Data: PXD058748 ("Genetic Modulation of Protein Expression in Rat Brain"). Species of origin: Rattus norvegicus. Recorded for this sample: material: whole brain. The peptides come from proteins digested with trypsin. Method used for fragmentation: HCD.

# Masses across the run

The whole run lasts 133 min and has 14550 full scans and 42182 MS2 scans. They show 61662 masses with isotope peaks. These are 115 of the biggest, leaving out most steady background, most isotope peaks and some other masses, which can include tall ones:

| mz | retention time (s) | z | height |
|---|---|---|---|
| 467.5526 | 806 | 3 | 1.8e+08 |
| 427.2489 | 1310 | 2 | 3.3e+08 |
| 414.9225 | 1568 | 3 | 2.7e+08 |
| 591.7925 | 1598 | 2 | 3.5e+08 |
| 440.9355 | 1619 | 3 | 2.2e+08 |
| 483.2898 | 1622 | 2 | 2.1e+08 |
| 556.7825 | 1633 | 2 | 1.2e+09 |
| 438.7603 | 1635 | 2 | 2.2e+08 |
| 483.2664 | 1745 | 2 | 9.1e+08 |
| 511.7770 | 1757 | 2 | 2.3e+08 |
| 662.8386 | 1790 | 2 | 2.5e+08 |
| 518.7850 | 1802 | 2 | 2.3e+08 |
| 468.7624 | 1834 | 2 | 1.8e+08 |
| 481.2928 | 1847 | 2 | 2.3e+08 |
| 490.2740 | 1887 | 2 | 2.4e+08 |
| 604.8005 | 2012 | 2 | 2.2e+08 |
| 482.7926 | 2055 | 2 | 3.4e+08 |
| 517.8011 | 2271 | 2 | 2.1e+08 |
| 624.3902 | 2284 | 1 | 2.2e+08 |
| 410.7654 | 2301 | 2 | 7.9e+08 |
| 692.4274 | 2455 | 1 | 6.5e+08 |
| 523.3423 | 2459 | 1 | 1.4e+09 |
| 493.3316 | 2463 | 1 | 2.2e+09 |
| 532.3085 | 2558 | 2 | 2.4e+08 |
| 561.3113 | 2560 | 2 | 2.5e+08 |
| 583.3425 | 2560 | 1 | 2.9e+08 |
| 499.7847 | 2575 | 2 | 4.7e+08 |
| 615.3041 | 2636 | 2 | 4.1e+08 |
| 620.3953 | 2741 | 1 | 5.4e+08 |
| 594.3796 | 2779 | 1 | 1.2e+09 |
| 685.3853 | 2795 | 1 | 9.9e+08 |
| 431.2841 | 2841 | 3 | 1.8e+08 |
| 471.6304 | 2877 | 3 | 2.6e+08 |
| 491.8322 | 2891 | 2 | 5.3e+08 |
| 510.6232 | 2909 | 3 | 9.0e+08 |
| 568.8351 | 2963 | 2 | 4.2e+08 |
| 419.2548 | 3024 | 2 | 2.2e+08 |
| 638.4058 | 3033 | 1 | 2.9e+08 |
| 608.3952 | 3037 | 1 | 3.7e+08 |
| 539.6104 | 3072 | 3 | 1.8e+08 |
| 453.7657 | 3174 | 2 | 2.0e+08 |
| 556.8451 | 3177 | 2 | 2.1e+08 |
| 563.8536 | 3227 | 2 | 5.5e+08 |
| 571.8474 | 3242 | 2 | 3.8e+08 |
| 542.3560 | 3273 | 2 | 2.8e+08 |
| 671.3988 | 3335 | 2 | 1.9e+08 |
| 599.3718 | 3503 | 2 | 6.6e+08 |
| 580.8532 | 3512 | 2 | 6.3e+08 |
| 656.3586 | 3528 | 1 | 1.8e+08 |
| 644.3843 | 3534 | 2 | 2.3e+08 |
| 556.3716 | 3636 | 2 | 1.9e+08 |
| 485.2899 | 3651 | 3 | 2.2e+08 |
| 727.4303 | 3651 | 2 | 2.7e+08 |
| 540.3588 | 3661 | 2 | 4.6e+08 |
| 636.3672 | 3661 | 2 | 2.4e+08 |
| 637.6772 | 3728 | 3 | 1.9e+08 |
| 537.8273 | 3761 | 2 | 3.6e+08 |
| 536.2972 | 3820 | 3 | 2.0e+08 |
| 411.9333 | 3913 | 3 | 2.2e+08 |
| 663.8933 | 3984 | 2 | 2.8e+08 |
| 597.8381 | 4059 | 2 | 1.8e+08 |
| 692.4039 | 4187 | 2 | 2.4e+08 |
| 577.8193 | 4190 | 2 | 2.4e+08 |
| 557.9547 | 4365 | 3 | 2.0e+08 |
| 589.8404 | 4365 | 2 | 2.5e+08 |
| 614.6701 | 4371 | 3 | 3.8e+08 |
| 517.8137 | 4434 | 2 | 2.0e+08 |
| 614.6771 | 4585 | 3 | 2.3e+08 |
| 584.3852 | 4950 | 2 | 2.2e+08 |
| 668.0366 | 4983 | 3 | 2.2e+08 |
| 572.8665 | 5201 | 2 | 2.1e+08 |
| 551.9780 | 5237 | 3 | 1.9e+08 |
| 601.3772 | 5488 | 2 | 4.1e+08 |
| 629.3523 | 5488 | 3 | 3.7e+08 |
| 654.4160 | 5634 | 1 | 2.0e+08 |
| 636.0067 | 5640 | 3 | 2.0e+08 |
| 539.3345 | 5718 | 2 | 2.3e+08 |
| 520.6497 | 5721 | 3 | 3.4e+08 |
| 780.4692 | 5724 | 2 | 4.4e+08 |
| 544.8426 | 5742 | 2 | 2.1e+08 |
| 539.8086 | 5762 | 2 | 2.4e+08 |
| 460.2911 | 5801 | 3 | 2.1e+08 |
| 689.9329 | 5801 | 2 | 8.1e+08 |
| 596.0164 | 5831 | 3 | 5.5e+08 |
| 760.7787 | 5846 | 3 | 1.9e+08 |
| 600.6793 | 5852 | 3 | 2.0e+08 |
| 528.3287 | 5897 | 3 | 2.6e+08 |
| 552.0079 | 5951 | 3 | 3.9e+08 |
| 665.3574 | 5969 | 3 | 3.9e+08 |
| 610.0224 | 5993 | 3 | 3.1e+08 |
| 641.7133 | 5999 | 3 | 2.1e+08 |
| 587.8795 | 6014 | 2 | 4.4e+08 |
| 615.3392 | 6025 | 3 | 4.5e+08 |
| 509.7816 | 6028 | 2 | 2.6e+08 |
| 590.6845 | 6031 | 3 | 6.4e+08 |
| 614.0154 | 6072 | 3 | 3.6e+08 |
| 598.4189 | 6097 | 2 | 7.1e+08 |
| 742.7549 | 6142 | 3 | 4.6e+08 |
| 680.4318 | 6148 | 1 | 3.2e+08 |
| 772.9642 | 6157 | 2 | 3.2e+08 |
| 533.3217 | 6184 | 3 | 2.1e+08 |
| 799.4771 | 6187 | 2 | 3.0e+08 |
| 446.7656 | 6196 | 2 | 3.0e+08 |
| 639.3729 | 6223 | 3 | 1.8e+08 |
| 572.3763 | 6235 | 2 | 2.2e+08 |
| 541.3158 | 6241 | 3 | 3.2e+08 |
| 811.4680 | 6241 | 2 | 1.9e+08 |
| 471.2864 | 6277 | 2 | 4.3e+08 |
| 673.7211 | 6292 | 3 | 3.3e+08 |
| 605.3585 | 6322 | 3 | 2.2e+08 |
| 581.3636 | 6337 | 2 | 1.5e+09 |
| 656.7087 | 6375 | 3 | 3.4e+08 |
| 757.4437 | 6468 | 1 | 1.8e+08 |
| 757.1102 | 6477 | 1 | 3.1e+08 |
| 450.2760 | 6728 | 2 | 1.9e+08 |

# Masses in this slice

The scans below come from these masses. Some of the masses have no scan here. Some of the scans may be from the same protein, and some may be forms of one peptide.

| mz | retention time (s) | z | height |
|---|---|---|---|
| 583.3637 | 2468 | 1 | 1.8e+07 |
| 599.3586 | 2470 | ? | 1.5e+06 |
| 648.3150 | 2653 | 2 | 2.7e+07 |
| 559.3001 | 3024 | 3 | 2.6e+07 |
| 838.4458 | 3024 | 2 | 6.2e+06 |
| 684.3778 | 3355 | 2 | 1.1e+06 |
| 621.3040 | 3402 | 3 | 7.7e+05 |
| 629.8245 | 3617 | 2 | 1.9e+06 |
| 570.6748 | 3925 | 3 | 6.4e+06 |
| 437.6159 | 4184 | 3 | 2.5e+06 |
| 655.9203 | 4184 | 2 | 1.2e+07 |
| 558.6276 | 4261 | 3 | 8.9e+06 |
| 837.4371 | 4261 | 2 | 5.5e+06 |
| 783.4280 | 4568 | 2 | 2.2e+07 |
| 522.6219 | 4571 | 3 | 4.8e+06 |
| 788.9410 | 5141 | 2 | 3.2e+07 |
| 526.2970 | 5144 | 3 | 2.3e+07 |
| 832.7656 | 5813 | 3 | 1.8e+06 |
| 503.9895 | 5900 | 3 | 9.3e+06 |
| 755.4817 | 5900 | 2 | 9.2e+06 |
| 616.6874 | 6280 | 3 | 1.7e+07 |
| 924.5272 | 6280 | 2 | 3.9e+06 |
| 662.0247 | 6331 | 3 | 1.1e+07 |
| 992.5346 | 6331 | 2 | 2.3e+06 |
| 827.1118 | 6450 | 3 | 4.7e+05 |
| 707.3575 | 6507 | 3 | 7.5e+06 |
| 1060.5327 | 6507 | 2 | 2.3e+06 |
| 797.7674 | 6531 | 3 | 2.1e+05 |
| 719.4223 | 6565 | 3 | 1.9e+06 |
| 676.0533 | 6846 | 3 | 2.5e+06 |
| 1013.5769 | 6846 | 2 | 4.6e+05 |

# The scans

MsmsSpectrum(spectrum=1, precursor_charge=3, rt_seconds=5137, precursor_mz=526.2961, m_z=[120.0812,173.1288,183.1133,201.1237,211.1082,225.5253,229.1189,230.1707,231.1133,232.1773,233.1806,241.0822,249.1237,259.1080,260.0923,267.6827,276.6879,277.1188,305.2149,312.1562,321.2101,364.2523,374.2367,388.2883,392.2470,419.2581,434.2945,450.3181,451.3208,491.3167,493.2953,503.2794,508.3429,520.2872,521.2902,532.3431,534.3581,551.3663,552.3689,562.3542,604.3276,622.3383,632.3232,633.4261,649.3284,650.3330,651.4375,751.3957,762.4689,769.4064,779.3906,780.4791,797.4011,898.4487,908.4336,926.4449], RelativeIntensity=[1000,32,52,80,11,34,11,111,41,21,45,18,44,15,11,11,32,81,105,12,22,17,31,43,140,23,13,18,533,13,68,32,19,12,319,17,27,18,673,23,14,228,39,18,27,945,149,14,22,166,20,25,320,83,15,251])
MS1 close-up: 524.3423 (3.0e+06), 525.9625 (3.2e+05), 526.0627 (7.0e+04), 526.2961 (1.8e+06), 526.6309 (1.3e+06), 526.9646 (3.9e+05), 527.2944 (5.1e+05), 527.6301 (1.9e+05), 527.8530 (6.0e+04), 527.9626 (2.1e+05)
Peptide call: [TMTpro]-SEEFEVTK[TMTpro]
Confidence: almost certain
Ions assigned:
* 120.0812 = immonium F
* 173.1288 = int VT-CO
* 183.1133 = int VT-H2O
* 201.1237 = int VT
* 211.1082 = int EV-H2O
* 229.1189 = int EV
* 249.1237 = int EF-CO
* 259.1080 = int EF-H2O
* 267.6827 = y2-H2O²⁺
* 276.6879 = y2²⁺
* 277.1188 = int EF
* 305.2149 = intact tag
* 364.2523 = a1
* 392.2470 = b1
* 434.2945 = y1-NH3
* 451.3208 = y1
* 493.2953 = a2
* 503.2794 = b2-H2O
* 521.2902 = b2
* 534.3581 = y2-H2O
* 552.3689 = y2
* 622.3383 = a3
* 632.3232 = b3-H2O
* 633.4261 = y3-H2O
* 650.3330 = b3
* 651.4375 = y3
* 762.4689 = y4-H2O
* 769.4064 = a4
* 779.3906 = b4-H2O
* 780.4791 = y4
* 797.4011 = b4
* 898.4487 = a5
* 908.4336 = b5-H2O
* 926.4449 = b5

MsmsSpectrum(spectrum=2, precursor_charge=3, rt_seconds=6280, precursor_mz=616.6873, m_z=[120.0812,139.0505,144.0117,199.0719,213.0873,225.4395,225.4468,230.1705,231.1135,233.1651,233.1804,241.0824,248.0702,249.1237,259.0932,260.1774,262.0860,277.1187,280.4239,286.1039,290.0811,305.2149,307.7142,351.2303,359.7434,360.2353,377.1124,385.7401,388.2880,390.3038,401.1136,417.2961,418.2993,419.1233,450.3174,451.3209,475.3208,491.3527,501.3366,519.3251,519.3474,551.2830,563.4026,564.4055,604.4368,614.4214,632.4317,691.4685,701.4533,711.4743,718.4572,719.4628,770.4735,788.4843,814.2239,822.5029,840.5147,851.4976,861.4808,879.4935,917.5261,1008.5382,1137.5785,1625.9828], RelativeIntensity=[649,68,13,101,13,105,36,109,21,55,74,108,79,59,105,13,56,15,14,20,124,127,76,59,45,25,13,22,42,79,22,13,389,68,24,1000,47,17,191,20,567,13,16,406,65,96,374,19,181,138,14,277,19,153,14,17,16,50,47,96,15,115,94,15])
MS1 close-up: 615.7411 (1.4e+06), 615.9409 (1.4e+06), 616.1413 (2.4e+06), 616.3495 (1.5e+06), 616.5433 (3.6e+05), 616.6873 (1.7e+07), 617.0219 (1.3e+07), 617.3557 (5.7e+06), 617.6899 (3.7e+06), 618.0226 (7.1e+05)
Peptide call: [TMTpro]-LTLSC[Carbamidomethyl]EEFIK[TMTpro]
Confidence: almost certain
Ions assigned:
* 120.0812 = immonium F
* 241.0824 = int EE-H2O
* 248.0702 = int SC[Carbamidomethyl]
* 249.1237 = int EF-CO
* 259.0932 = int EE
* 262.0860 = int C[Carbamidomethyl]E-CO
* 277.1187 = int EF
* 290.0811 = int C[Carbamidomethyl]E
* 305.2149 = intact tag
* 377.1124 = int SC[Carbamidomethyl]E
* 390.3038 = a1
* 401.1136 = int C[Carbamidomethyl]EE-H2O
* 418.2993 = b1
* 419.1233 = int C[Carbamidomethyl]EE
* 451.3209 = y1
* 491.3527 = a2
* 501.3366 = b2-H2O
* 519.3474 = b2
* 564.4055 = y2
* 604.4368 = a3
* 614.4214 = b3-H2O
* 632.4317 = b3
* 691.4685 = a4
* 701.4533 = b4-H2O
* 711.4743 = y3
* 719.4628 = b4
* 822.5029 = y4-H2O
* 840.5147 = y4
* 851.4976 = a5
* 861.4808 = b5-H2O
* 879.4935 = b5
* 1008.5382 = b6
* 1137.5785 = b7

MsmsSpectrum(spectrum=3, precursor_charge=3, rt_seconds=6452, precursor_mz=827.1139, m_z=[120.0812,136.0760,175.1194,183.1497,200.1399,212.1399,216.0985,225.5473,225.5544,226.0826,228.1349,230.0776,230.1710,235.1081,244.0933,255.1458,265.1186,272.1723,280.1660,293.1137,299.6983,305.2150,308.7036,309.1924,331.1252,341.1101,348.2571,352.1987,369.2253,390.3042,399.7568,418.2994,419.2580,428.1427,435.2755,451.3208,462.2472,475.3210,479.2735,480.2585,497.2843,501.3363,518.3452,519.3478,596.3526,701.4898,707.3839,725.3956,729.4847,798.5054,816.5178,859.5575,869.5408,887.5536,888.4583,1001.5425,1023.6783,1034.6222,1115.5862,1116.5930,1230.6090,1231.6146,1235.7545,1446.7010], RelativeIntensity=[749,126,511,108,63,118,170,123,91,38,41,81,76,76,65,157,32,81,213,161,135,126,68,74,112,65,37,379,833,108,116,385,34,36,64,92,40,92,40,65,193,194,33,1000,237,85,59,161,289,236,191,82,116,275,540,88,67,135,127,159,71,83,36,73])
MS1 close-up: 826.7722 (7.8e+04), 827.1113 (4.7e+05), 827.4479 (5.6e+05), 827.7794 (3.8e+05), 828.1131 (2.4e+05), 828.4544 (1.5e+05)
Peptide call: [TMTpro]-LTPISAFSQDNIYEVQPPR
Confidence: almost certain
Ions assigned:
* 120.0812 = immonium F
* 136.0760 = immonium Y
* 175.1194 = y1
* 200.1399 = int NI-CO
* 216.0985 = int SQ
* 228.1349 = int NI
* 230.0776 = int DN
* 235.1081 = int FS
* 244.0933 = int QD
* 255.1458 = y2-NH3
* 265.1186 = int YE-CO
* 272.1723 = y2
* 293.1137 = int YE
* 305.2150 = intact tag
* 331.1252 = int SQD
* 352.1987 = y3-NH3
* 369.2253 = y3
* 390.3042 = a1
* 418.2994 = b1
* 479.2735 = y4-H2O
* 480.2585 = y4-NH3
* 497.2843 = y4
* 501.3363 = b2-H2O
* 519.3478 = b2
* 596.3526 = y5
* 701.4898 = a4
* 707.3839 = y6-H2O
* 725.3956 = y6
* 729.4847 = b4
* 798.5054 = b5-H2O
* 816.5178 = b5
* 859.5575 = a6
* 869.5408 = b6-H2O
* 887.5536 = b6
* 888.4583 = y7
* 1001.5425 = y8
* 1034.6222 = b7
* 1115.5862 = y9
* 1116.5930 = y9 iso1
* 1230.6090 = y10
* 1231.6146 = y10 iso1

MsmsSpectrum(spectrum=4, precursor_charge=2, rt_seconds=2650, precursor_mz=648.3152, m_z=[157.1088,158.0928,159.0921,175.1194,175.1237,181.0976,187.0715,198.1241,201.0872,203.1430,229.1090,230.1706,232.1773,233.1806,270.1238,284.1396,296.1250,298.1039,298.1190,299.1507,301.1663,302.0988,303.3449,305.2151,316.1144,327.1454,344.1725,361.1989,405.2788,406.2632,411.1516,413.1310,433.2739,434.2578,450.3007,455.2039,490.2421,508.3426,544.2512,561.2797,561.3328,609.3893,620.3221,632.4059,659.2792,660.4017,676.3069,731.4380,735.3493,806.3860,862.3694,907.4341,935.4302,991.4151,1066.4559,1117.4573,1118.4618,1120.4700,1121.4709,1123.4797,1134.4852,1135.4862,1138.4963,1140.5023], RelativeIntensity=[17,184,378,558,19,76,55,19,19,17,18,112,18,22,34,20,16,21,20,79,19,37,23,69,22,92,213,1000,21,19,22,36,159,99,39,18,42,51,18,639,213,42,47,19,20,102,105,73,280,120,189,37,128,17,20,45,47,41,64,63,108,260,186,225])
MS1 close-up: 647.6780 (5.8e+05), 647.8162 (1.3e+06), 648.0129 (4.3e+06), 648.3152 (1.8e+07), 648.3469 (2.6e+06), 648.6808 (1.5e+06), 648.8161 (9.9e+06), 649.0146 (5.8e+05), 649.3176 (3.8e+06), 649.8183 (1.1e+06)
Peptide call: [TMTpro]-EGEDAEWR
Confidence: almost certain
Ions assigned:
* 157.1088 = y1-H2O
* 158.0928 = y1-NH3
* 159.0921 = immonium W
* 175.1194 = y1
* 187.0715 = int GE
* 201.0872 = int AE
* 298.1039 = int EDA-H2O
* 302.0988 = int GED
* 305.2151 = intact tag
* 316.1144 = int EDA
* 344.1725 = y2-NH3
* 361.1989 = y2
* 406.2632 = a1
* 434.2578 = b1
* 490.2421 = y3
* 544.2512 = y4-NH3
* 561.2797 = y4
* 620.3221 = b3
* 659.2792 = y5-NH3
* 676.3069 = y5
* 735.3493 = b4
* 806.3860 = b5
* 862.3694 = y7
* 907.4341 = a6
* 935.4302 = b6

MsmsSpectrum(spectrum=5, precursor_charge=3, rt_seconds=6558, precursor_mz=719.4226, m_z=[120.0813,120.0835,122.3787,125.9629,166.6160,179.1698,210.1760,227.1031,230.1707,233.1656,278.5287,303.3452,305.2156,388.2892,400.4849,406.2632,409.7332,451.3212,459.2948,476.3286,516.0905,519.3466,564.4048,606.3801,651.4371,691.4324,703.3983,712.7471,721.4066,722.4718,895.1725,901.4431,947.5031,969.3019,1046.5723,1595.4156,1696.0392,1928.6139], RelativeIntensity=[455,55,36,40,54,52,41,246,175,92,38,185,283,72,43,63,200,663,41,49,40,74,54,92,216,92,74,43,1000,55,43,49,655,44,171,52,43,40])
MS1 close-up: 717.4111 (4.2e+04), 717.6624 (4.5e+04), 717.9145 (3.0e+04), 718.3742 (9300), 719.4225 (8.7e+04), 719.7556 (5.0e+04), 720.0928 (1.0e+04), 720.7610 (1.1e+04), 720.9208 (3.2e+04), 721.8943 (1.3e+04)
Peptide call: [TMTpro]-TISDPEVFLQASLK[TMTpro]
Confidence: almost certain
Ions assigned:
* 120.0813 = immonium F
* 227.1031 = int PE
* 305.2156 = intact tag
* 406.2632 = b1
* 451.3212 = y1
* 519.3466 = b2
* 564.4048 = y2
* 606.3801 = b3
* 651.4371 = y3
* 703.3983 = b4-H2O
* 721.4066 = b4
* 722.4718 = y4
* 947.5031 = b6
* 1046.5723 = b7

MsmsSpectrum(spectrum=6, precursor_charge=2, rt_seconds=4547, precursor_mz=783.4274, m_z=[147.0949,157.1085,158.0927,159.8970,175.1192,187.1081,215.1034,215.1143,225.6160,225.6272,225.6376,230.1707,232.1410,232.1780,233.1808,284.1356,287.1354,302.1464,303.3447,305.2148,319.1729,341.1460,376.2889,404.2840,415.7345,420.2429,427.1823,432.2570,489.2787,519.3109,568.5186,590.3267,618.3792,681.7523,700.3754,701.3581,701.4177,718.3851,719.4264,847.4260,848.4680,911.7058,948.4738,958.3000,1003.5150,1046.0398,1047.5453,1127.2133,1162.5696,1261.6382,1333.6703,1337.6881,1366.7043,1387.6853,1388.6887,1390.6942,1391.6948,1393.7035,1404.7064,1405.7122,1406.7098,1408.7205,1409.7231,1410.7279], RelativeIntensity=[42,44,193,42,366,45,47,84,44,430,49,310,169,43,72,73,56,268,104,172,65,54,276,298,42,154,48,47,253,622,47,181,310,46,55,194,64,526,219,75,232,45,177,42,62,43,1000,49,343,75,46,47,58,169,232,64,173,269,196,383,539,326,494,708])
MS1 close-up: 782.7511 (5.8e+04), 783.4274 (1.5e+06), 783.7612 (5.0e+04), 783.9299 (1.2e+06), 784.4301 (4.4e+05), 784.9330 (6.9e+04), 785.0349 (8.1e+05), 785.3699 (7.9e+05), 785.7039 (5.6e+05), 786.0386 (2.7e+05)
Peptide call: [TMTpro]-VDVTEQTGLSGR
Confidence: almost certain
Ions assigned:
* 157.1085 = y1-H2O
* 158.0927 = y1-NH3
* 175.1192 = y1
* 187.1081 = int DV-CO
* 215.1034 = int DV
* 215.1143 = y2-NH3
* 232.1410 = y2
* 287.1354 = int QTG
* 302.1464 = y3-NH3
* 305.2148 = intact tag
* 319.1729 = y3
* 376.2889 = a1
* 404.2840 = b1
* 432.2570 = y4
* 489.2787 = y5
* 519.3109 = b2
* 590.3267 = y6
* 618.3792 = b3
* 700.3754 = y7-H2O
* 701.3581 = y7-NH3
* 701.4177 = b4-H2O
* 718.3851 = y7
* 719.4264 = b4
* 847.4260 = y8
* 848.4680 = b5
* 948.4738 = y9
* 1047.5453 = y10
* 1162.5696 = y11

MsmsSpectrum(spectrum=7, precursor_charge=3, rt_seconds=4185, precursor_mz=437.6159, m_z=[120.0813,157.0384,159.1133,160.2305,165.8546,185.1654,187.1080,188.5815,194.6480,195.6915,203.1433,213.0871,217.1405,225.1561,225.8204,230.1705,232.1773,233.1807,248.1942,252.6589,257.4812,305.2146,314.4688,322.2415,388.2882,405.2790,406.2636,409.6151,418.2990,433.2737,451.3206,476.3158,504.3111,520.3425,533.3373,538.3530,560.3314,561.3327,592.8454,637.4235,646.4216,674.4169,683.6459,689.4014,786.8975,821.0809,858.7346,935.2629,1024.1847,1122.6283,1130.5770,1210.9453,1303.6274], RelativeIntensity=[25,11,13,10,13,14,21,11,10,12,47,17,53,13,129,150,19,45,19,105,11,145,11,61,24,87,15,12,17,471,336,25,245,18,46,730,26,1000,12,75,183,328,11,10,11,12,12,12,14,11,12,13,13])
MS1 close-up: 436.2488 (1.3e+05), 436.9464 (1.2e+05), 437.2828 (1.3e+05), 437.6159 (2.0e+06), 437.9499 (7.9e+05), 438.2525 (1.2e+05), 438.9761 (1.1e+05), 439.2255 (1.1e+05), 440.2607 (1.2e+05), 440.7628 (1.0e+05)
Peptide call: [TMTpro]-QAGLVSK[TMTpro]
Confidence: almost certain
Ions assigned:
* 159.1133 = int VS-CO
* 187.1080 = int VS
* 305.2146 = intact tag
* 405.2790 = a1
* 433.2737 = b1
* 451.3206 = y1
* 476.3158 = a2
* 504.3111 = b2
* 520.3425 = y2-H2O
* 533.3373 = a3
* 538.3530 = y2
* 561.3327 = b3
* 637.4235 = y3
* 646.4216 = a4
* 674.4169 = b4

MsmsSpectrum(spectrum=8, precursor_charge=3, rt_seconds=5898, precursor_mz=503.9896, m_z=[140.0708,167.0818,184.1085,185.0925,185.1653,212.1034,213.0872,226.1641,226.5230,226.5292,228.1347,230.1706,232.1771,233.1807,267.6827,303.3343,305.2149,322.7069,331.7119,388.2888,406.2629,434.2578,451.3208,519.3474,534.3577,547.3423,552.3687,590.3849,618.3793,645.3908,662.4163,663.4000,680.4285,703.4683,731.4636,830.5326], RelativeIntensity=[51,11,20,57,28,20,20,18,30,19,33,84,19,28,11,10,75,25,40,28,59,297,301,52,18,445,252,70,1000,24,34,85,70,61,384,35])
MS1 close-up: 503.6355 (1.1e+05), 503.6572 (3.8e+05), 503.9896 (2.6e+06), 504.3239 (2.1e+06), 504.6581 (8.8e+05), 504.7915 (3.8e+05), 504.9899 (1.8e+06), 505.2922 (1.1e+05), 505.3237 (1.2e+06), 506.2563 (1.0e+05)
Peptide call: [TMTpro]-ELALVQTK[TMTpro]
Confidence: almost certain
Ions assigned:
* 226.1641 = y1²⁺
* 228.1347 = int VQ
* 267.6827 = y2-H2O²⁺
* 305.2149 = intact tag
* 331.7119 = y3-H2O²⁺
* 406.2629 = a1
* 434.2578 = b1
* 451.3208 = y1
* 519.3474 = a2
* 534.3577 = y2-H2O
* 547.3423 = b2
* 552.3687 = y2
* 590.3849 = a3
* 618.3793 = b3
* 662.4163 = y3-H2O
* 663.4000 = y3-NH3
* 680.4285 = y3
* 703.4683 = a4
* 731.4636 = b4
* 830.5326 = b5

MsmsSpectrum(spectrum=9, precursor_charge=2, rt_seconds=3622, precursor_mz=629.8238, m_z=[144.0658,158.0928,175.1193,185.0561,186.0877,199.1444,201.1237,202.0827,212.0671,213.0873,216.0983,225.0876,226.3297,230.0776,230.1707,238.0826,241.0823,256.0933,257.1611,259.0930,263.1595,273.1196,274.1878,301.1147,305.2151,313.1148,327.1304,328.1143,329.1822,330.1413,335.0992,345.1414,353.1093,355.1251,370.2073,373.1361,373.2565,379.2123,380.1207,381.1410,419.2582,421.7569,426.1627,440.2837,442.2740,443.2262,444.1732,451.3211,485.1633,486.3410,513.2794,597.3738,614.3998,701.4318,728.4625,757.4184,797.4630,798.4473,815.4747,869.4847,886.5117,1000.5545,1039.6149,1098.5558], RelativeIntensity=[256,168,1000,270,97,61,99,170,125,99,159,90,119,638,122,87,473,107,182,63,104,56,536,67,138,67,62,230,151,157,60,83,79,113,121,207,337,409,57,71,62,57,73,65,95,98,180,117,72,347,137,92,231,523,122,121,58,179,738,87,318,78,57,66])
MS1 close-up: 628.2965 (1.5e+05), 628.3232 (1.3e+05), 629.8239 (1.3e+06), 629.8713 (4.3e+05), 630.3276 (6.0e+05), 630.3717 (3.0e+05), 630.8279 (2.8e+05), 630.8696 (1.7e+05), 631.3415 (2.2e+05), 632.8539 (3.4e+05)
Peptide call: [Acetyl]-TDNANSQLVVR
Confidence: almost certain
Ions assigned:
* 144.0658 = b1
* 158.0928 = y1-NH3
* 175.1193 = y1
* 186.0877 = int NA
* 199.1444 = int VV
* 202.0827 = int NS
* 216.0983 = int SQ
* 230.0776 = int DN
* 241.0823 = b2-H2O
* 257.1611 = y2-NH3
* 259.0930 = b2
* 273.1196 = int ANS
* 274.1878 = y2
* 301.1147 = int DNA
* 329.1822 = int SQL
* 330.1413 = int NSQ
* 345.1414 = a3
* 355.1251 = b3-H2O
* 373.1361 = b3
* 373.2565 = y3
* 426.1627 = b4-H2O
* 443.2262 = int NSQL
* 444.1732 = b4
* 486.3410 = y4
* 597.3738 = y5-NH3
* 614.3998 = y5
* 701.4318 = y6
* 797.4630 = y7-H2O
* 798.4473 = y7-NH3
* 815.4747 = y7
* 869.4847 = y8-NH3
* 886.5117 = y8
* 1000.5545 = y9
* 1098.5558 = y10-NH3

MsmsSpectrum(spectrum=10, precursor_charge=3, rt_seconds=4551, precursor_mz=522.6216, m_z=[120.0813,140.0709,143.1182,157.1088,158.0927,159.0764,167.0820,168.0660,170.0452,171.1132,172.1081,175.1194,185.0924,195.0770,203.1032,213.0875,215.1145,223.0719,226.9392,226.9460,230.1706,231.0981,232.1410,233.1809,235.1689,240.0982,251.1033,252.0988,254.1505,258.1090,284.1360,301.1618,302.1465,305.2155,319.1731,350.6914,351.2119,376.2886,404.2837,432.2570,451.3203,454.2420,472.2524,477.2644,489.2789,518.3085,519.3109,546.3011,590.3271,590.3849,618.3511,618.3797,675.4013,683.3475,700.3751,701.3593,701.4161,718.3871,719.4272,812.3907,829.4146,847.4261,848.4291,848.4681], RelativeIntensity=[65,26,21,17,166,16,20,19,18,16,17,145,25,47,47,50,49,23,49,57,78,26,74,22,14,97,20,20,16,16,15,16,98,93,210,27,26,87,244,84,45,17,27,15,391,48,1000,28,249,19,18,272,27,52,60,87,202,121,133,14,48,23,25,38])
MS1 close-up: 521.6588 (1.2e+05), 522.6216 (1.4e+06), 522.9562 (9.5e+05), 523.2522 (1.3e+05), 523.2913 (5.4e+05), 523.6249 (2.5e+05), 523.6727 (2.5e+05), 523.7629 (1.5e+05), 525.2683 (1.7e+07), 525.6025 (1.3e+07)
The same neutral mass as scan 6, at another charge and at about the same time. The peaks in common include that scan's y1, y2, y3, y4, y5, y6, y7 and y8.
Peptide call: [TMTpro]-VDVTEQTGLSGR
Confidence: almost certain
Ions assigned:
* 143.1182 = int GL-CO
* 157.1088 = y1-H2O
* 158.0927 = y1-NH3
* 159.0764 = int TG
* 171.1132 = int GL
* 175.1194 = y1
* 203.1032 = int TE-CO
* 213.0875 = int TE-H2O
* 215.1145 = y2-NH3
* 231.0981 = int TE
* 232.1410 = y2
* 240.0982 = int EQ-H2O
* 258.1090 = int EQ
* 301.1618 = y3-H2O
* 302.1465 = y3-NH3
* 305.2155 = intact tag
* 319.1731 = y3
* 350.6914 = y7-H2O²⁺
* 376.2886 = a1
* 404.2837 = b1
* 432.2570 = y4
* 472.2524 = y5-NH3
* 489.2789 = y5
* 519.3109 = b2
* 590.3271 = y6
* 590.3849 = a3
* 618.3797 = b3
* 700.3751 = y7-H2O
* 701.3593 = y7-NH3
* 701.4161 = b4-H2O
* 718.3871 = y7
* 719.4272 = b4
* 829.4146 = y8-H2O
* 847.4261 = y8
* 848.4291 = y8 iso1
* 848.4681 = b5

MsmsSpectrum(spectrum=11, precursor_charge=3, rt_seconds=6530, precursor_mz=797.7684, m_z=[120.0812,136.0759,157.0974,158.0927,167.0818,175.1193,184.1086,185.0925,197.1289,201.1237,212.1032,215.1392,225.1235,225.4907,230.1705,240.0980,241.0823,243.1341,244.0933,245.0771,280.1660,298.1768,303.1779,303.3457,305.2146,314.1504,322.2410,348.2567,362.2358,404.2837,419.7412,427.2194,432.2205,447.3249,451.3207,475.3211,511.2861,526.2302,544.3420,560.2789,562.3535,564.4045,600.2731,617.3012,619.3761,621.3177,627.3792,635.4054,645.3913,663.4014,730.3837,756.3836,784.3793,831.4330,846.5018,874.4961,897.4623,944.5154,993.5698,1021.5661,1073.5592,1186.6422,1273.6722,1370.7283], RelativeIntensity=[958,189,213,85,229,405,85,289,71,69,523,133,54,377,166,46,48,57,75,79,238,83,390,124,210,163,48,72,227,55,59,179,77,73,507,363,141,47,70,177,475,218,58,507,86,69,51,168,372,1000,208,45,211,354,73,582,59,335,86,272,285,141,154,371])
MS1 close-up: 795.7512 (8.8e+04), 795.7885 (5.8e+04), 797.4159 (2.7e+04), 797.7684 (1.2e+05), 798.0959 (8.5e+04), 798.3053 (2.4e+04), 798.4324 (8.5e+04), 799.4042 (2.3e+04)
Peptide call: [TMTpro]-GLSTPNFPSLELTLGQEQR
Confidence: almost certain
Ions assigned:
* 120.0812 = immonium F
* 157.0974 = int PS-CO
* 158.0927 = y1-NH3
* 167.0818 = int PS-H2O
* 175.1193 = y1
* 184.1086 = int PN-CO
* 185.0925 = int PS
* 197.1289 = int LT-H2O
* 201.1237 = int LS
* 212.1032 = int PN
* 215.1392 = int LT
* 225.1235 = int LE-H2O
* 243.1341 = int LE
* 280.1660 = int PSL-H2O
* 298.1768 = int PSL
* 303.1779 = y2
* 305.2146 = intact tag
* 362.2358 = b1
* 427.2194 = int PSLE
* 432.2205 = y3
* 447.3249 = a2
* 475.3211 = b2
* 544.3420 = b3-H2O
* 560.2789 = y4
* 562.3535 = b3
* 600.2731 = y5-NH3
* 617.3012 = y5
* 635.4054 = a4
* 645.3913 = b4-H2O
* 663.4014 = b4
* 730.3837 = y6
* 831.4330 = y7
* 846.5018 = a6
* 874.4961 = b6
* 944.5154 = y8
* 993.5698 = a7
* 1021.5661 = b7
* 1073.5592 = y9
* 1186.6422 = y10
* 1273.6722 = y11
* 1370.7283 = y12

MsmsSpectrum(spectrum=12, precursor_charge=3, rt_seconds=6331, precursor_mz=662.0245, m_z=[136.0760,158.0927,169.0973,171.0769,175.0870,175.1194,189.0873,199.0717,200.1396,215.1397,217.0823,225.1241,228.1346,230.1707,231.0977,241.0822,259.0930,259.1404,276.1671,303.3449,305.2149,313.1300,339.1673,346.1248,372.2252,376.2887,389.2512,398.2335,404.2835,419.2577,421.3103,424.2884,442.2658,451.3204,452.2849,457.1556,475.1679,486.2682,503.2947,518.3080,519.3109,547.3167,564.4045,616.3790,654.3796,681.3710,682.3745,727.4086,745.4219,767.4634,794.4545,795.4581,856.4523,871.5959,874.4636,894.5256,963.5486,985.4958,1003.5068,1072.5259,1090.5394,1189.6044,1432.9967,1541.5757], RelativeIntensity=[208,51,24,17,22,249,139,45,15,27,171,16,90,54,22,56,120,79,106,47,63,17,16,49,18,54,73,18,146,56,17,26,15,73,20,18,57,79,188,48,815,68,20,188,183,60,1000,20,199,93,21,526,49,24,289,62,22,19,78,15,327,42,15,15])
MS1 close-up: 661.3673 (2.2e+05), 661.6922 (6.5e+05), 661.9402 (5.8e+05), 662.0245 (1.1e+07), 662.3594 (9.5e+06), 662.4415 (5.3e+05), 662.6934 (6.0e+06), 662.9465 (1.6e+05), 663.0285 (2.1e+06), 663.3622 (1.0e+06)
Peptide call: [TMTpro]-VDYLVSEEEINLTR
Confidence: almost certain
Ions assigned:
* 136.0760 = immonium Y
* 158.0927 = y1-NH3
* 175.1194 = y1
* 189.0873 = int SE-CO
* 199.0717 = int SE-H2O
* 200.1396 = int IN-CO
* 215.1397 = int LT
* 217.0823 = int SE
* 228.1346 = int IN
* 231.0977 = int EE-CO
* 241.0822 = int EE-H2O
* 259.0930 = int EE
* 259.1404 = y2-NH3
* 276.1671 = y2
* 305.2149 = intact tag
* 346.1248 = int SEE
* 372.2252 = y3-NH3
* 376.2887 = a1
* 389.2512 = y3
* 404.2835 = b1
* 442.2658 = int INLT
* 475.1679 = int SEEE
* 486.2682 = y4-NH3
* 503.2947 = y4
* 519.3109 = b2
* 616.3790 = y5
* 654.3796 = a3
* 682.3745 = b3
* 727.4086 = y6-H2O
* 745.4219 = y6
* 767.4634 = a4
* 795.4581 = b4
* 856.4523 = y7-H2O
* 874.4636 = y7
* 894.5256 = b5
* 963.5486 = b6-H2O
* 985.4958 = y8-H2O
* 1003.5068 = y8
* 1072.5259 = y9-H2O
* 1090.5394 = y9
* 1189.6044 = y10

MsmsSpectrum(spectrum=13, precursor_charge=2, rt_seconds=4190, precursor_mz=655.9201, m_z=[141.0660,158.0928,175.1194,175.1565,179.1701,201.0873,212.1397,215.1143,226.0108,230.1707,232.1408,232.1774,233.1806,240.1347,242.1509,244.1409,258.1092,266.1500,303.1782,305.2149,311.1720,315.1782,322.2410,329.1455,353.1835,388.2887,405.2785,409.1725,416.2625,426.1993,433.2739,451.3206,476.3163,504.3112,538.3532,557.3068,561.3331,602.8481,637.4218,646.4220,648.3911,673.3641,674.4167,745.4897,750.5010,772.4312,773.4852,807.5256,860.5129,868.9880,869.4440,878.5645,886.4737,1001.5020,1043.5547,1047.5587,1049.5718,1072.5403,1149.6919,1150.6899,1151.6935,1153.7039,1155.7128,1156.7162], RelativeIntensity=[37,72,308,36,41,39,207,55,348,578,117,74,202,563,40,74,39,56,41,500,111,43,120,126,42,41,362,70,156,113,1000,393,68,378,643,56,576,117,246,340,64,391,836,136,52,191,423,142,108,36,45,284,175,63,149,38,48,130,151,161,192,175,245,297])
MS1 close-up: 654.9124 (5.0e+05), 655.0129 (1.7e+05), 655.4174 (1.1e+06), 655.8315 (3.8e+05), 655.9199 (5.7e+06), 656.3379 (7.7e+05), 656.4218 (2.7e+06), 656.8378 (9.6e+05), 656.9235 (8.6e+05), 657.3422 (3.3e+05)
Same neutral mass as scan 7, at another charge and at about the same time. Recurring here: that scan's b1, b2, b3, b4, y1, y2 and y3.
Peptide call: [TMTpro]-QAGLVSK[TMTpro]
Confidence: almost certain
Ions assigned:
* 242.1509 = int AGL
* 305.2149 = intact tag
* 405.2785 = a1
* 433.2739 = b1
* 451.3206 = y1
* 476.3163 = a2
* 504.3112 = b2
* 538.3532 = y2
* 561.3331 = b3
* 637.4218 = y3
* 646.4220 = a4
* 674.4167 = b4
* 745.4897 = a5
* 750.5010 = y4
* 773.4852 = b5
* 807.5256 = y5
* 860.5129 = b6
* 878.5645 = y6

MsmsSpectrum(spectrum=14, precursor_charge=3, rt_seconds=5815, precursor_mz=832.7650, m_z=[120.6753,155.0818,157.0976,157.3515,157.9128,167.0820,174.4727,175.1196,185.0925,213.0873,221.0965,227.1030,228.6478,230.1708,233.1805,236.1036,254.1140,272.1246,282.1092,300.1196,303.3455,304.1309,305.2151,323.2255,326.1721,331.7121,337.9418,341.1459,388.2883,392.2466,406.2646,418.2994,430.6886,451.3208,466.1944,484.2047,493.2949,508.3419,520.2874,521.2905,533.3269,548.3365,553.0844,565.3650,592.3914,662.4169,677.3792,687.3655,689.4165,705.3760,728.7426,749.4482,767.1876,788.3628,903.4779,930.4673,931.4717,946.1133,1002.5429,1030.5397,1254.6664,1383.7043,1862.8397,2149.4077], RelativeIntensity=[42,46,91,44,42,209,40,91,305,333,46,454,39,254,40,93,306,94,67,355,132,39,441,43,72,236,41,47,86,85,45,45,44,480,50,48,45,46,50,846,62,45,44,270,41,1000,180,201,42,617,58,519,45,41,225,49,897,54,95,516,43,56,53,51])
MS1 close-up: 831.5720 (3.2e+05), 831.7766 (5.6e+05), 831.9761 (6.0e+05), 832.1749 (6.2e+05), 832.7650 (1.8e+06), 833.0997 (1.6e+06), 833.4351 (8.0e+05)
Peptide call: [TMTpro]-SEPSPEVPDSPSSFSPNK[TMTpro]
Confidence: almost certain
Ions assigned:
* 157.0976 = int PS-CO
* 167.0820 = int PS-H2O
* 185.0925 = int PS
* 213.0873 = int PD
* 227.1030 = int EP
* 254.1140 = int SPS-H2O
* 272.1246 = int SPS
* 282.1092 = int PDS-H2O
* 300.1196 = int PDS
* 305.2151 = intact tag
* 326.1721 = int PEV
* 331.7121 = y3²⁺
* 392.2466 = b1
* 451.3208 = y1
* 484.2047 = int PDSPS
* 493.2949 = a2
* 521.2905 = b2
* 548.3365 = y2-NH3
* 565.3650 = y2
* 662.4169 = y3
* 677.3792 = a4
* 687.3655 = b4-H2O
* 705.3760 = b4
* 749.4482 = y4
* 903.4779 = a6
* 931.4717 = b6
* 1002.5429 = a7
* 1030.5397 = b7
* 1254.6664 = y9

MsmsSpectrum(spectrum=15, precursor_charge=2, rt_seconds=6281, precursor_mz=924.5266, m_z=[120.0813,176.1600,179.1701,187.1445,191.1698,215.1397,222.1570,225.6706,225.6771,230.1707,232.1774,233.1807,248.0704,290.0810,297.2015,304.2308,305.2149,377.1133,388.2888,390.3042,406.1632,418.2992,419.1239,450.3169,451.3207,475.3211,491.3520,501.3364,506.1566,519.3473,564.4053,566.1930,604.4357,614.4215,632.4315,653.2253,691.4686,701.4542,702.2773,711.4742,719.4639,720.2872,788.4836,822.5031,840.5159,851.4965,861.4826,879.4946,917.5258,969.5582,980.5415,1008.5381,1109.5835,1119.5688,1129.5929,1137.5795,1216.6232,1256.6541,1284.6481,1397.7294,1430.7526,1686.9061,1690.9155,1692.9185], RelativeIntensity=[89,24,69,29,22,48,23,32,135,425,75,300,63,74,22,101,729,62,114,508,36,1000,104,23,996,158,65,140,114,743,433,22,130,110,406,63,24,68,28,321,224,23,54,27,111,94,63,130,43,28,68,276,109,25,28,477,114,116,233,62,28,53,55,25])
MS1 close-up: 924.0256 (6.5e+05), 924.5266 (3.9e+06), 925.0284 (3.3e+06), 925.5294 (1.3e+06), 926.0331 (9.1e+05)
The same neutral mass as scan 2, at another charge and at about the same time. The peaks in common include scan 2's b4, b5, b6, b7, y1, y2, y3 and y4.
Peptide call: [TMTpro]-LTLSC[Carbamidomethyl]EEFIK[TMTpro]
Confidence: almost certain
Ions assigned:
* 120.0813 = immonium F
* 187.1445 = int TL-CO
* 215.1397 = int TL
* 248.0704 = int SC[Carbamidomethyl]
* 290.0810 = int C[Carbamidomethyl]E
* 305.2149 = intact tag
* 377.1133 = int SC[Carbamidomethyl]E
* 390.3042 = a1
* 406.1632 = int EEF
* 418.2992 = b1
* 419.1239 = int C[Carbamidomethyl]EE
* 451.3207 = y1
* 491.3520 = a2
* 501.3364 = b2-H2O
* 506.1566 = int SC[Carbamidomethyl]EE
* 519.3473 = b2
* 564.4053 = y2
* 566.1930 = int C[Carbamidomethyl]EEF
* 604.4357 = a3
* 614.4215 = b3-H2O
* 632.4315 = b3
* 691.4686 = a4
* 701.4542 = b4-H2O
* 711.4742 = y3
* 719.4639 = b4
* 822.5031 = y4-H2O
* 840.5159 = y4
* 851.4965 = a5
* 861.4826 = b5-H2O
* 879.4946 = b5
* 969.5582 = y5
* 980.5415 = a6
* 1008.5381 = b6
* 1109.5835 = a7
* 1119.5688 = b7-H2O
* 1129.5929 = y6
* 1137.5795 = b7
* 1216.6232 = y7
* 1256.6541 = a8
* 1284.6481 = b8
* 1397.7294 = b9
* 1430.7526 = y9

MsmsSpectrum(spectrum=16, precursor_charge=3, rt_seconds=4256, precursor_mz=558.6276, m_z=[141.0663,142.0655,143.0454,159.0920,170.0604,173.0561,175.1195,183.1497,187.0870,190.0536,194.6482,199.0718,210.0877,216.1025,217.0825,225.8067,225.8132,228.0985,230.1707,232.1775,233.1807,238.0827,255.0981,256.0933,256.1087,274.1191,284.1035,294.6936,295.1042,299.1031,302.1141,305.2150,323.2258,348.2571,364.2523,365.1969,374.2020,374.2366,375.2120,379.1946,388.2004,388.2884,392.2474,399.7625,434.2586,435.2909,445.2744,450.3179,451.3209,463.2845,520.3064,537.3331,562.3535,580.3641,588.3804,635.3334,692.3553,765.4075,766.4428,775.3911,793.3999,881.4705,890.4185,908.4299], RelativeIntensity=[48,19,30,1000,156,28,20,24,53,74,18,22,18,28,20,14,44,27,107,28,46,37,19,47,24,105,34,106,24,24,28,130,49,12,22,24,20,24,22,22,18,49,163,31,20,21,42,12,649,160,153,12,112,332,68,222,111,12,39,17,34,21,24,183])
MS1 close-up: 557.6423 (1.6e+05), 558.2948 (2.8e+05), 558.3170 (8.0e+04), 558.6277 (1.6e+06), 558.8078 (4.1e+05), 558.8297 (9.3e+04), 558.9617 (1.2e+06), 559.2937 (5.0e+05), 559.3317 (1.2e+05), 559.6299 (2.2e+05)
Peptide call: [TMTpro]-SAGDGTDWEK[TMTpro]
Confidence: almost certain
Ions assigned:
* 159.0920 = immonium W
* 173.0561 = int GD
* 199.0718 = int TD-H2O
* 217.0825 = int TD
* 274.1191 = int DW-CO
* 302.1141 = int DW
* 305.2150 = intact tag
* 364.2523 = a1
* 375.2120 = y3-NH3²⁺
* 392.2474 = b1
* 435.2909 = a2
* 445.2744 = b2-H2O
* 451.3209 = y1
* 463.2845 = b2
* 520.3064 = b3
* 562.3535 = y2-H2O
* 580.3641 = y2
* 635.3334 = b4
* 692.3553 = b5
* 765.4075 = a6
* 766.4428 = y3
* 775.3911 = b6-H2O
* 793.3999 = b6
* 881.4705 = y4
* 890.4185 = b7-H2O
* 908.4299 = b7

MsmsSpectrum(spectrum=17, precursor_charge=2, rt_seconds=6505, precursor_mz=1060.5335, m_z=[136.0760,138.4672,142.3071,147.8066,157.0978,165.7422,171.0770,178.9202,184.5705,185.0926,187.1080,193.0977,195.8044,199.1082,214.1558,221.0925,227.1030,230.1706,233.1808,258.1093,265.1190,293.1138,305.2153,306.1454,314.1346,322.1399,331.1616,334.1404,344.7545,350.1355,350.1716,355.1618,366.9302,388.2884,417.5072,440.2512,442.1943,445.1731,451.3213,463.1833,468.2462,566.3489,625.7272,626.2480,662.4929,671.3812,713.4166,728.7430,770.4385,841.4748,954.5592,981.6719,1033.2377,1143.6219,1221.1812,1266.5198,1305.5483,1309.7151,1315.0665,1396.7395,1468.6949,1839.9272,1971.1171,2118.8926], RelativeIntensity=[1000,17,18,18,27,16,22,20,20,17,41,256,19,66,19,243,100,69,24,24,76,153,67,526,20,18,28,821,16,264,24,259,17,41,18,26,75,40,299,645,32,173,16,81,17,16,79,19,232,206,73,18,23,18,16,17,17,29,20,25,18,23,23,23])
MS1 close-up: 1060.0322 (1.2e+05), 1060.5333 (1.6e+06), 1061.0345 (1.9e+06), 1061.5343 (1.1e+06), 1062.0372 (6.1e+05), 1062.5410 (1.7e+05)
Peptide call: [Acetyl]-AGYEYVSPEQLAGFDK[TMTpro]
Confidence: almost certain
Ions assigned:
* 136.0760 = immonium Y
* 157.0978 = int SP-CO
* 171.0770 = b2
* 185.0926 = int SP
* 187.1080 = int VS
* 193.0977 = int GY-CO
* 199.1082 = int PE-CO
* 221.0925 = int GY
* 227.1030 = int PE
* 258.1093 = int EQ
* 265.1190 = int YE-CO
* 293.1138 = int YE
* 305.2153 = intact tag
* 306.1454 = a3
* 314.1346 = int SPE
* 334.1404 = b3
* 350.1355 = int GYE
* 350.1716 = int YVS
* 355.1618 = int PEQ
* 442.1943 = int SPEQ
* 445.1731 = b4-H2O
* 451.3213 = y1
* 463.1833 = b4
* 468.2462 = int PEQL
* 566.3489 = y2
* 626.2480 = b5
* 713.4166 = y3
* 770.4385 = y4
* 841.4748 = y5
* 954.5592 = y6

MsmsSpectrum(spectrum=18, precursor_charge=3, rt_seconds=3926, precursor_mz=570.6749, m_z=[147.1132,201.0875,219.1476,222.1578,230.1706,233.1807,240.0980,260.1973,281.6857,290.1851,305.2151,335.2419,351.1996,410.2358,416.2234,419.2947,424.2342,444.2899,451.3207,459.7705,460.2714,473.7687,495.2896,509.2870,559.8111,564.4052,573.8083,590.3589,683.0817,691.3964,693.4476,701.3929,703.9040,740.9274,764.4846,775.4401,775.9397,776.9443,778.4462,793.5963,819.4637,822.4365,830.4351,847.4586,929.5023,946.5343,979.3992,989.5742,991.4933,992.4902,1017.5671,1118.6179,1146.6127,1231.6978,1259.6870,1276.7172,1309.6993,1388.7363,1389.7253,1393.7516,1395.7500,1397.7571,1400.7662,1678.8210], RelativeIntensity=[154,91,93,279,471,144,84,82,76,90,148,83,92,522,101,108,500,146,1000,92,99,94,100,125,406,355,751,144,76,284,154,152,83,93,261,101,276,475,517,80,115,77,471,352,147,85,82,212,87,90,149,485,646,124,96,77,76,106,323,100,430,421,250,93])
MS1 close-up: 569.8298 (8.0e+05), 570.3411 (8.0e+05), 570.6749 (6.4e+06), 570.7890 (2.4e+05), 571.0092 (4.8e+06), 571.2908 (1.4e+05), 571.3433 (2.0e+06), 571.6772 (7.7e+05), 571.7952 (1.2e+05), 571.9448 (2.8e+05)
Peptide call: [TMTpro]-REQEVAELK[TMTpro]
Confidence: almost certain
Ions assigned:
* 201.0875 = int AE
* 305.2151 = intact tag
* 351.1996 = b3-NH3²⁺
* 424.2342 = b4²⁺
* 451.3207 = y1
* 473.7687 = b5²⁺
* 509.2870 = b6²⁺
* 564.4052 = y2
* 573.8083 = b7²⁺
* 590.3589 = b2
* 693.4476 = y3
* 701.3929 = b3-NH3
* 764.4846 = y4
* 819.4637 = a4
* 830.4351 = b4-NH3
* 847.4586 = b4
* 929.5023 = b5-NH3
* 946.5343 = b5
* 989.5742 = a6
* 1017.5671 = b6
* 1118.6179 = a7
* 1146.6127 = b7
* 1231.6978 = y8-H2O
* 1259.6870 = b8

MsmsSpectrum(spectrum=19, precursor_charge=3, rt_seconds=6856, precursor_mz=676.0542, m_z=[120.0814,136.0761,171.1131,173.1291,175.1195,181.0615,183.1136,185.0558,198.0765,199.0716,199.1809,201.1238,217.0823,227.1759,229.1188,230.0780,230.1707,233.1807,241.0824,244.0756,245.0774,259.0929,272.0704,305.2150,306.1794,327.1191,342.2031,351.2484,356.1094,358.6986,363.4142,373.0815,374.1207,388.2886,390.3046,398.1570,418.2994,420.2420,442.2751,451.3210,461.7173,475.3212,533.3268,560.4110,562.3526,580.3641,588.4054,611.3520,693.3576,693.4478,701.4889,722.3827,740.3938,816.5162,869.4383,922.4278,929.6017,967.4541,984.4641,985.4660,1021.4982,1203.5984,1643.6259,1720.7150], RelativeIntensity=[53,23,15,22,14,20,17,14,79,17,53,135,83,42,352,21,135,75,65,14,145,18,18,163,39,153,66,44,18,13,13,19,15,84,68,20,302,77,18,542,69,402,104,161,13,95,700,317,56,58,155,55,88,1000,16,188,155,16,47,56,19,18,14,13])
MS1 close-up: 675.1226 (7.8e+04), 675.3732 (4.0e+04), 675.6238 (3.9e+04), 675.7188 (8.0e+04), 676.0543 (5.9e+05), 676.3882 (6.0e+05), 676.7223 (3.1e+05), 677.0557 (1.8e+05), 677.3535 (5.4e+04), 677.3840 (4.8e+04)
Peptide call: [TMTpro]-LGILDLLDEEC[Carbamidomethyl]K[TMTpro]
Confidence: almost certain
Ions assigned:
* 171.1131 = int GI
* 199.1809 = int IL-CO
* 201.1238 = int LD-CO
* 217.0823 = int DE-CO
* 227.1759 = int IL
* 229.1188 = int LD
* 241.0824 = int EE-H2O
* 245.0774 = int DE
* 259.0929 = int EE
* 305.2150 = intact tag
* 306.1794 = y2²⁺
* 342.2031 = int ILD
* 356.1094 = int DEE-H2O
* 374.1207 = int DEE
* 390.3046 = a1
* 418.2994 = b1
* 451.3210 = y1
* 475.3212 = b2
* 560.4110 = a3
* 588.4054 = b3
* 611.3520 = y2
* 701.4889 = b4
* 722.3827 = y3-H2O
* 740.3938 = y3
* 816.5162 = b5
* 869.4383 = y4
* 929.6017 = b6
* 984.4641 = y5
* 985.4660 = y5 iso1
Probably co-isolated: [TMTpro]-DIC[Carbamidomethyl]NDVLSLLEK[TMTpro], 3+, precursor 676.39. Ions: b2 533.3268, y2 580.3641, b3 693.3576, y3 693.4478, b5 922.4278, b6 1021.4982

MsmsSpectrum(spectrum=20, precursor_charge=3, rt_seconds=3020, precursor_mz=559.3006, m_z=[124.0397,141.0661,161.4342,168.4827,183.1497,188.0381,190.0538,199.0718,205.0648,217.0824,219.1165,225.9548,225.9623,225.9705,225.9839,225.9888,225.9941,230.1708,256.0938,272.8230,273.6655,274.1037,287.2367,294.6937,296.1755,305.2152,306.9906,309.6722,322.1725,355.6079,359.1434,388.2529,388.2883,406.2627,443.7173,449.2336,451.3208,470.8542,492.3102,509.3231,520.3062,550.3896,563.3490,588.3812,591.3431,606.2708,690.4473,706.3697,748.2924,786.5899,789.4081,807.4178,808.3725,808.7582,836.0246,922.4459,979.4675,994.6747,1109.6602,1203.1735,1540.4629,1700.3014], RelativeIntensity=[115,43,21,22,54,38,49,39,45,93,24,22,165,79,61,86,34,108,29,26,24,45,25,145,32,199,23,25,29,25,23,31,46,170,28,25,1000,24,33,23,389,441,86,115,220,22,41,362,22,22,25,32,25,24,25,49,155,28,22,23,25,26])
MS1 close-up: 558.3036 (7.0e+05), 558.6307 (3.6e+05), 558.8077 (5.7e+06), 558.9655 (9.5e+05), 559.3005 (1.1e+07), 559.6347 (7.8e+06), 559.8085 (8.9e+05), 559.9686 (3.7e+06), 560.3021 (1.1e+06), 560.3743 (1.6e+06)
Peptide call: [TMTpro]-TNADTDGM[Oxidation]VK[TMTpro]
Confidence: almost certain
Ions assigned:
* 199.0718 = int DT-H2O
* 205.0648 = int GM[Oxidation]
* 217.0824 = int DT
* 256.0938 = int TDG-H2O
* 274.1037 = int TDG
* 305.2152 = intact tag
* 406.2627 = b1
* 451.3208 = y1
* 492.3102 = a2
* 520.3062 = b2
* 550.3896 = y2
* 563.3490 = a3
* 591.3431 = b3
* 690.4473 = y4-CH4SO
* 706.3697 = b4
* 789.4081 = b5-H2O
* 807.4178 = b5
* 922.4459 = b6
* 979.4675 = b7

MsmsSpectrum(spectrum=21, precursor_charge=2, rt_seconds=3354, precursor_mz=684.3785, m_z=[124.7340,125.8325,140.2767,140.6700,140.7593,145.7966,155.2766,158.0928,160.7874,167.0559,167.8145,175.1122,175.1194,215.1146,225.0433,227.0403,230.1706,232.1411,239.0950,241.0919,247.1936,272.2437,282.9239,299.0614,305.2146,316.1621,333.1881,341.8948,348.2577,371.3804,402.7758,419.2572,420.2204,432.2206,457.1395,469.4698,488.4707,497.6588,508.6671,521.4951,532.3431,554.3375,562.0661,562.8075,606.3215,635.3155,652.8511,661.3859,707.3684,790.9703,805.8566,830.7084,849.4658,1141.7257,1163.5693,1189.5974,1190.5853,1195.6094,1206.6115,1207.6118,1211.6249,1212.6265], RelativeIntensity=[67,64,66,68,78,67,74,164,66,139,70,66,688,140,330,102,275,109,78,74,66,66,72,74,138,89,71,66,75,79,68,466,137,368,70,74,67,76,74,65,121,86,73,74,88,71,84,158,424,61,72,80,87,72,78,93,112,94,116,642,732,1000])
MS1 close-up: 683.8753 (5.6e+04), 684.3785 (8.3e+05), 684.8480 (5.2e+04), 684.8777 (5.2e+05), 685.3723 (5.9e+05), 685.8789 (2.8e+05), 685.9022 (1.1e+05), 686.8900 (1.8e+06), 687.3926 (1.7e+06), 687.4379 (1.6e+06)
Peptide call: [TMTpro]-NLETSVSTGR
Confidence: almost certain
Ions assigned:
* 158.0928 = y1-NH3
* 175.1194 = y1
* 215.1146 = y2-NH3
* 232.1411 = y2
* 305.2146 = intact tag
* 316.1621 = y3-NH3
* 333.1881 = y3
* 419.2572 = b1
* 420.2204 = y4
* 532.3431 = b2
* 606.3215 = y6
* 661.3859 = b3
* 707.3684 = y7
* 849.4658 = b5

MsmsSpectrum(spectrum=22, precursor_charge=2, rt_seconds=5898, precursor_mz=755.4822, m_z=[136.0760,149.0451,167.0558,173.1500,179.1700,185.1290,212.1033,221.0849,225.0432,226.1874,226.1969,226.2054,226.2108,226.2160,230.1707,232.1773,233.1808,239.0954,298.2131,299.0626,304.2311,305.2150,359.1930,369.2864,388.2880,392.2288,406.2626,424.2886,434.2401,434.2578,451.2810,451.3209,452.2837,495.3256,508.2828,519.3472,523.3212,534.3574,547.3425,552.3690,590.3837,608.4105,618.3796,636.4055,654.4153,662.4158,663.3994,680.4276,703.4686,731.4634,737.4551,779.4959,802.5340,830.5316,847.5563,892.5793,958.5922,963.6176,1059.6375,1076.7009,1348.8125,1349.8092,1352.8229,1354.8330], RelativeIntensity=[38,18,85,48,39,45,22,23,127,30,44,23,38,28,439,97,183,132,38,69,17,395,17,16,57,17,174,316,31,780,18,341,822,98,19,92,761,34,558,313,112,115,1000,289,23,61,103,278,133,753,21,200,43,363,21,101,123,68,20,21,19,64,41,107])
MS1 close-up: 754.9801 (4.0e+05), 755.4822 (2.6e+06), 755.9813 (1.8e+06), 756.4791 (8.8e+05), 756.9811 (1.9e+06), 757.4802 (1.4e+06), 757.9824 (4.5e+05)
Same neutral mass as scan 8, in a different charge state and at about the same time. Recurring here: scan 8's b1, b2, b3, b4, b5, y1, y2 and y3.
Peptide call: [TMTpro]-ELALVQTK[TMTpro]
Confidence: almost certain
Ions assigned:
* 185.1290 = int LA
* 298.2131 = int LAL
* 305.2150 = intact tag
* 406.2626 = a1
* 434.2578 = b1
* 451.3209 = y1
* 519.3472 = a2
* 534.3574 = y2-H2O
* 547.3425 = b2
* 552.3690 = y2
* 590.3837 = a3
* 618.3796 = b3
* 662.4158 = y3-H2O
* 663.3994 = y3-NH3
* 680.4276 = y3
* 703.4686 = a4
* 731.4634 = b4
* 779.4959 = y4
* 802.5340 = a5
* 830.5316 = b5
* 892.5793 = y5
* 958.5922 = b6
* 963.6176 = y6
* 1059.6375 = b7
* 1076.7009 = y7

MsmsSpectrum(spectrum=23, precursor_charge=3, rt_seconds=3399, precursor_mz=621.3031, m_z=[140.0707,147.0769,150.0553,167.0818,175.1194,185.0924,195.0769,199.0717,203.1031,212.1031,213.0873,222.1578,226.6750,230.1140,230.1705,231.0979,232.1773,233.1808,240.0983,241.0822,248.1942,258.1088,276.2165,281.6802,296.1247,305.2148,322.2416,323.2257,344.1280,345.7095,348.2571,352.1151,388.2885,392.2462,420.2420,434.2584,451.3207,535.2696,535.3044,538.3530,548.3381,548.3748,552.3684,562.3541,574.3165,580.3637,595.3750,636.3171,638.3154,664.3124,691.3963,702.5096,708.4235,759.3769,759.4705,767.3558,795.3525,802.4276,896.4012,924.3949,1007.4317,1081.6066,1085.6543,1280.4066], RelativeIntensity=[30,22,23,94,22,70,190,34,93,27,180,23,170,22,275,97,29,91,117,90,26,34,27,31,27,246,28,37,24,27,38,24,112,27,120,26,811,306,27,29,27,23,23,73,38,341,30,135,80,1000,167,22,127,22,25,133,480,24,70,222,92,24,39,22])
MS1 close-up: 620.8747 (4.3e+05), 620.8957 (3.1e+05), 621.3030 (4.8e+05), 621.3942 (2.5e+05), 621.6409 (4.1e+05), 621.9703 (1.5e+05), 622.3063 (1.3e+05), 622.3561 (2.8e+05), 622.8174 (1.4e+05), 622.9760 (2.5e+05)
Peptide call: [TMTpro]-DDEMETEQEK[TMTpro]
Confidence: almost certain
Ions assigned:
* 203.1031 = int ET-CO
* 213.0873 = int ET-H2O
* 230.1140 = int EQ-CO
* 231.0979 = int ET
* 240.0983 = int EQ-H2O
* 258.1088 = int EQ
* 281.6802 = y2-H2O²⁺
* 305.2148 = intact tag
* 345.7095 = y3-H2O²⁺
* 392.2462 = a1
* 420.2420 = b1
* 451.3207 = y1
* 535.2696 = b2
* 562.3541 = y2-H2O
* 580.3637 = y2
* 636.3171 = a3
* 664.3124 = b3
* 691.3963 = y3-NH3
* 708.4235 = y3
* 767.3558 = a4
* 795.3525 = b4
* 896.4012 = a5
* 924.3949 = b5
* 1007.4317 = b6-H2O

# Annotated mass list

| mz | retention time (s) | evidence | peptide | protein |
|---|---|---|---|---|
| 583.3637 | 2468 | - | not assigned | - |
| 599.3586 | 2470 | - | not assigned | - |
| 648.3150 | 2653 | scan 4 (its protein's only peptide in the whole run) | [TMTpro]-EGEDAEWR | Slc4a10 (rests on one peptide) |
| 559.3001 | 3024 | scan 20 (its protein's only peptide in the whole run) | [TMTpro]-TNADTDGM[Oxidation]VK[TMTpro] | Dld (rests on one peptide) |
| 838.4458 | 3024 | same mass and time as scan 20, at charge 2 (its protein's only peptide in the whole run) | [TMTpro]-TNADTDGM[Oxidation]VK[TMTpro] | Dld (rests on one peptide) |
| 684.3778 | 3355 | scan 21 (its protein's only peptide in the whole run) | [TMTpro]-NLETSVSTGR | Pex11a (rests on one peptide) |
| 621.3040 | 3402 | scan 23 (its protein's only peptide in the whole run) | [TMTpro]-DDEMETEQEK[TMTpro] | Psme2 (rests on one peptide) |
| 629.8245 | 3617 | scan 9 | [Acetyl]-TDNANSQLVVR | Arhgef7 |
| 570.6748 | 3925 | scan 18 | [TMTpro]-REQEVAELK[TMTpro] | Myh10 |
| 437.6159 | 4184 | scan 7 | [TMTpro]-QAGLVSK[TMTpro] | Echs1 |
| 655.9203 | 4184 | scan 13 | [TMTpro]-QAGLVSK[TMTpro] | Echs1 |
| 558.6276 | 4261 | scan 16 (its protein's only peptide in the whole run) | [TMTpro]-SAGDGTDWEK[TMTpro] | Strn (rests on one peptide) |
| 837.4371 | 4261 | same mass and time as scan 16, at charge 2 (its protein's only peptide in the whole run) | [TMTpro]-SAGDGTDWEK[TMTpro] | Strn (rests on one peptide) |
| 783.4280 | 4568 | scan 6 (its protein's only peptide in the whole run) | [TMTpro]-VDVTEQTGLSGR | Tmx1 (rests on one peptide) |
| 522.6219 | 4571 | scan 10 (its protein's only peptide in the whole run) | [TMTpro]-VDVTEQTGLSGR | Tmx1 (rests on one peptide) |
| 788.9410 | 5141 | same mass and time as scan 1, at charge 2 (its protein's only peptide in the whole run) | [TMTpro]-SEEFEVTK[TMTpro] | Mydgf (rests on one peptide) |
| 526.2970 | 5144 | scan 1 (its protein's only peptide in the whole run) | [TMTpro]-SEEFEVTK[TMTpro] | Mydgf (rests on one peptide) |
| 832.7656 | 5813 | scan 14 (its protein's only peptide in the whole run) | [TMTpro]-SEPSPEVPDSPSSFSPNK[TMTpro] | Nhsl1 (rests on one peptide) |
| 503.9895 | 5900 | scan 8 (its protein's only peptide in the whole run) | [TMTpro]-ELALVQTK[TMTpro] | Nedd4l (rests on one peptide) |
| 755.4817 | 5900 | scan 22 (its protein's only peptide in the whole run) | [TMTpro]-ELALVQTK[TMTpro] | Nedd4l (rests on one peptide) |
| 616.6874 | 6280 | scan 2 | [TMTpro]-LTLSC[Carbamidomethyl]EEFIK[TMTpro] | Ethe1 |
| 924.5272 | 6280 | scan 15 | [TMTpro]-LTLSC[Carbamidomethyl]EEFIK[TMTpro] | Ethe1 |
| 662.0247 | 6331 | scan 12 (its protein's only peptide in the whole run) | [TMTpro]-VDYLVSEEEINLTR | Synj2bp (rests on one peptide) |
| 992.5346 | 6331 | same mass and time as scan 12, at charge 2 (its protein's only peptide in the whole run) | [TMTpro]-VDYLVSEEEINLTR | Synj2bp (rests on one peptide) |
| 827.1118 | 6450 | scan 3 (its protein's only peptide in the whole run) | [TMTpro]-LTPISAFSQDNIYEVQPPR | Fig4 (rests on one peptide) |
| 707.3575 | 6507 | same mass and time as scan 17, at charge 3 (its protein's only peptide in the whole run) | [Acetyl]-AGYEYVSPEQLAGFDK[TMTpro] | Selenoi (rests on one peptide) |
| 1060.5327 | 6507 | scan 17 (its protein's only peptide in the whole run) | [Acetyl]-AGYEYVSPEQLAGFDK[TMTpro] | Selenoi (rests on one peptide) |
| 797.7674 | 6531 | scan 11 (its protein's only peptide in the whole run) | [TMTpro]-GLSTPNFPSLELTLGQEQR | Jcad (rests on one peptide) |
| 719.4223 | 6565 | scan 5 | [TMTpro]-TISDPEVFLQASLK[TMTpro] | Arhgef7 |
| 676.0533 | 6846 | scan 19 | [TMTpro]-LGILDLLDEEC[Carbamidomethyl]K[TMTpro] | Myo5a (or a close relative) |
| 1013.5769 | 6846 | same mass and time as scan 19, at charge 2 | [TMTpro]-LGILDLLDEEC[Carbamidomethyl]K[TMTpro] | Myo5a (or a close relative) |

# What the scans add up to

- Scans 5 and 9: 2 peptides of Rho guanine nucleotide exchange factor 7 (Arhgef7, A0A8I6AP31). These scans cover residues 91-104 and 227-237 of its 930 residues.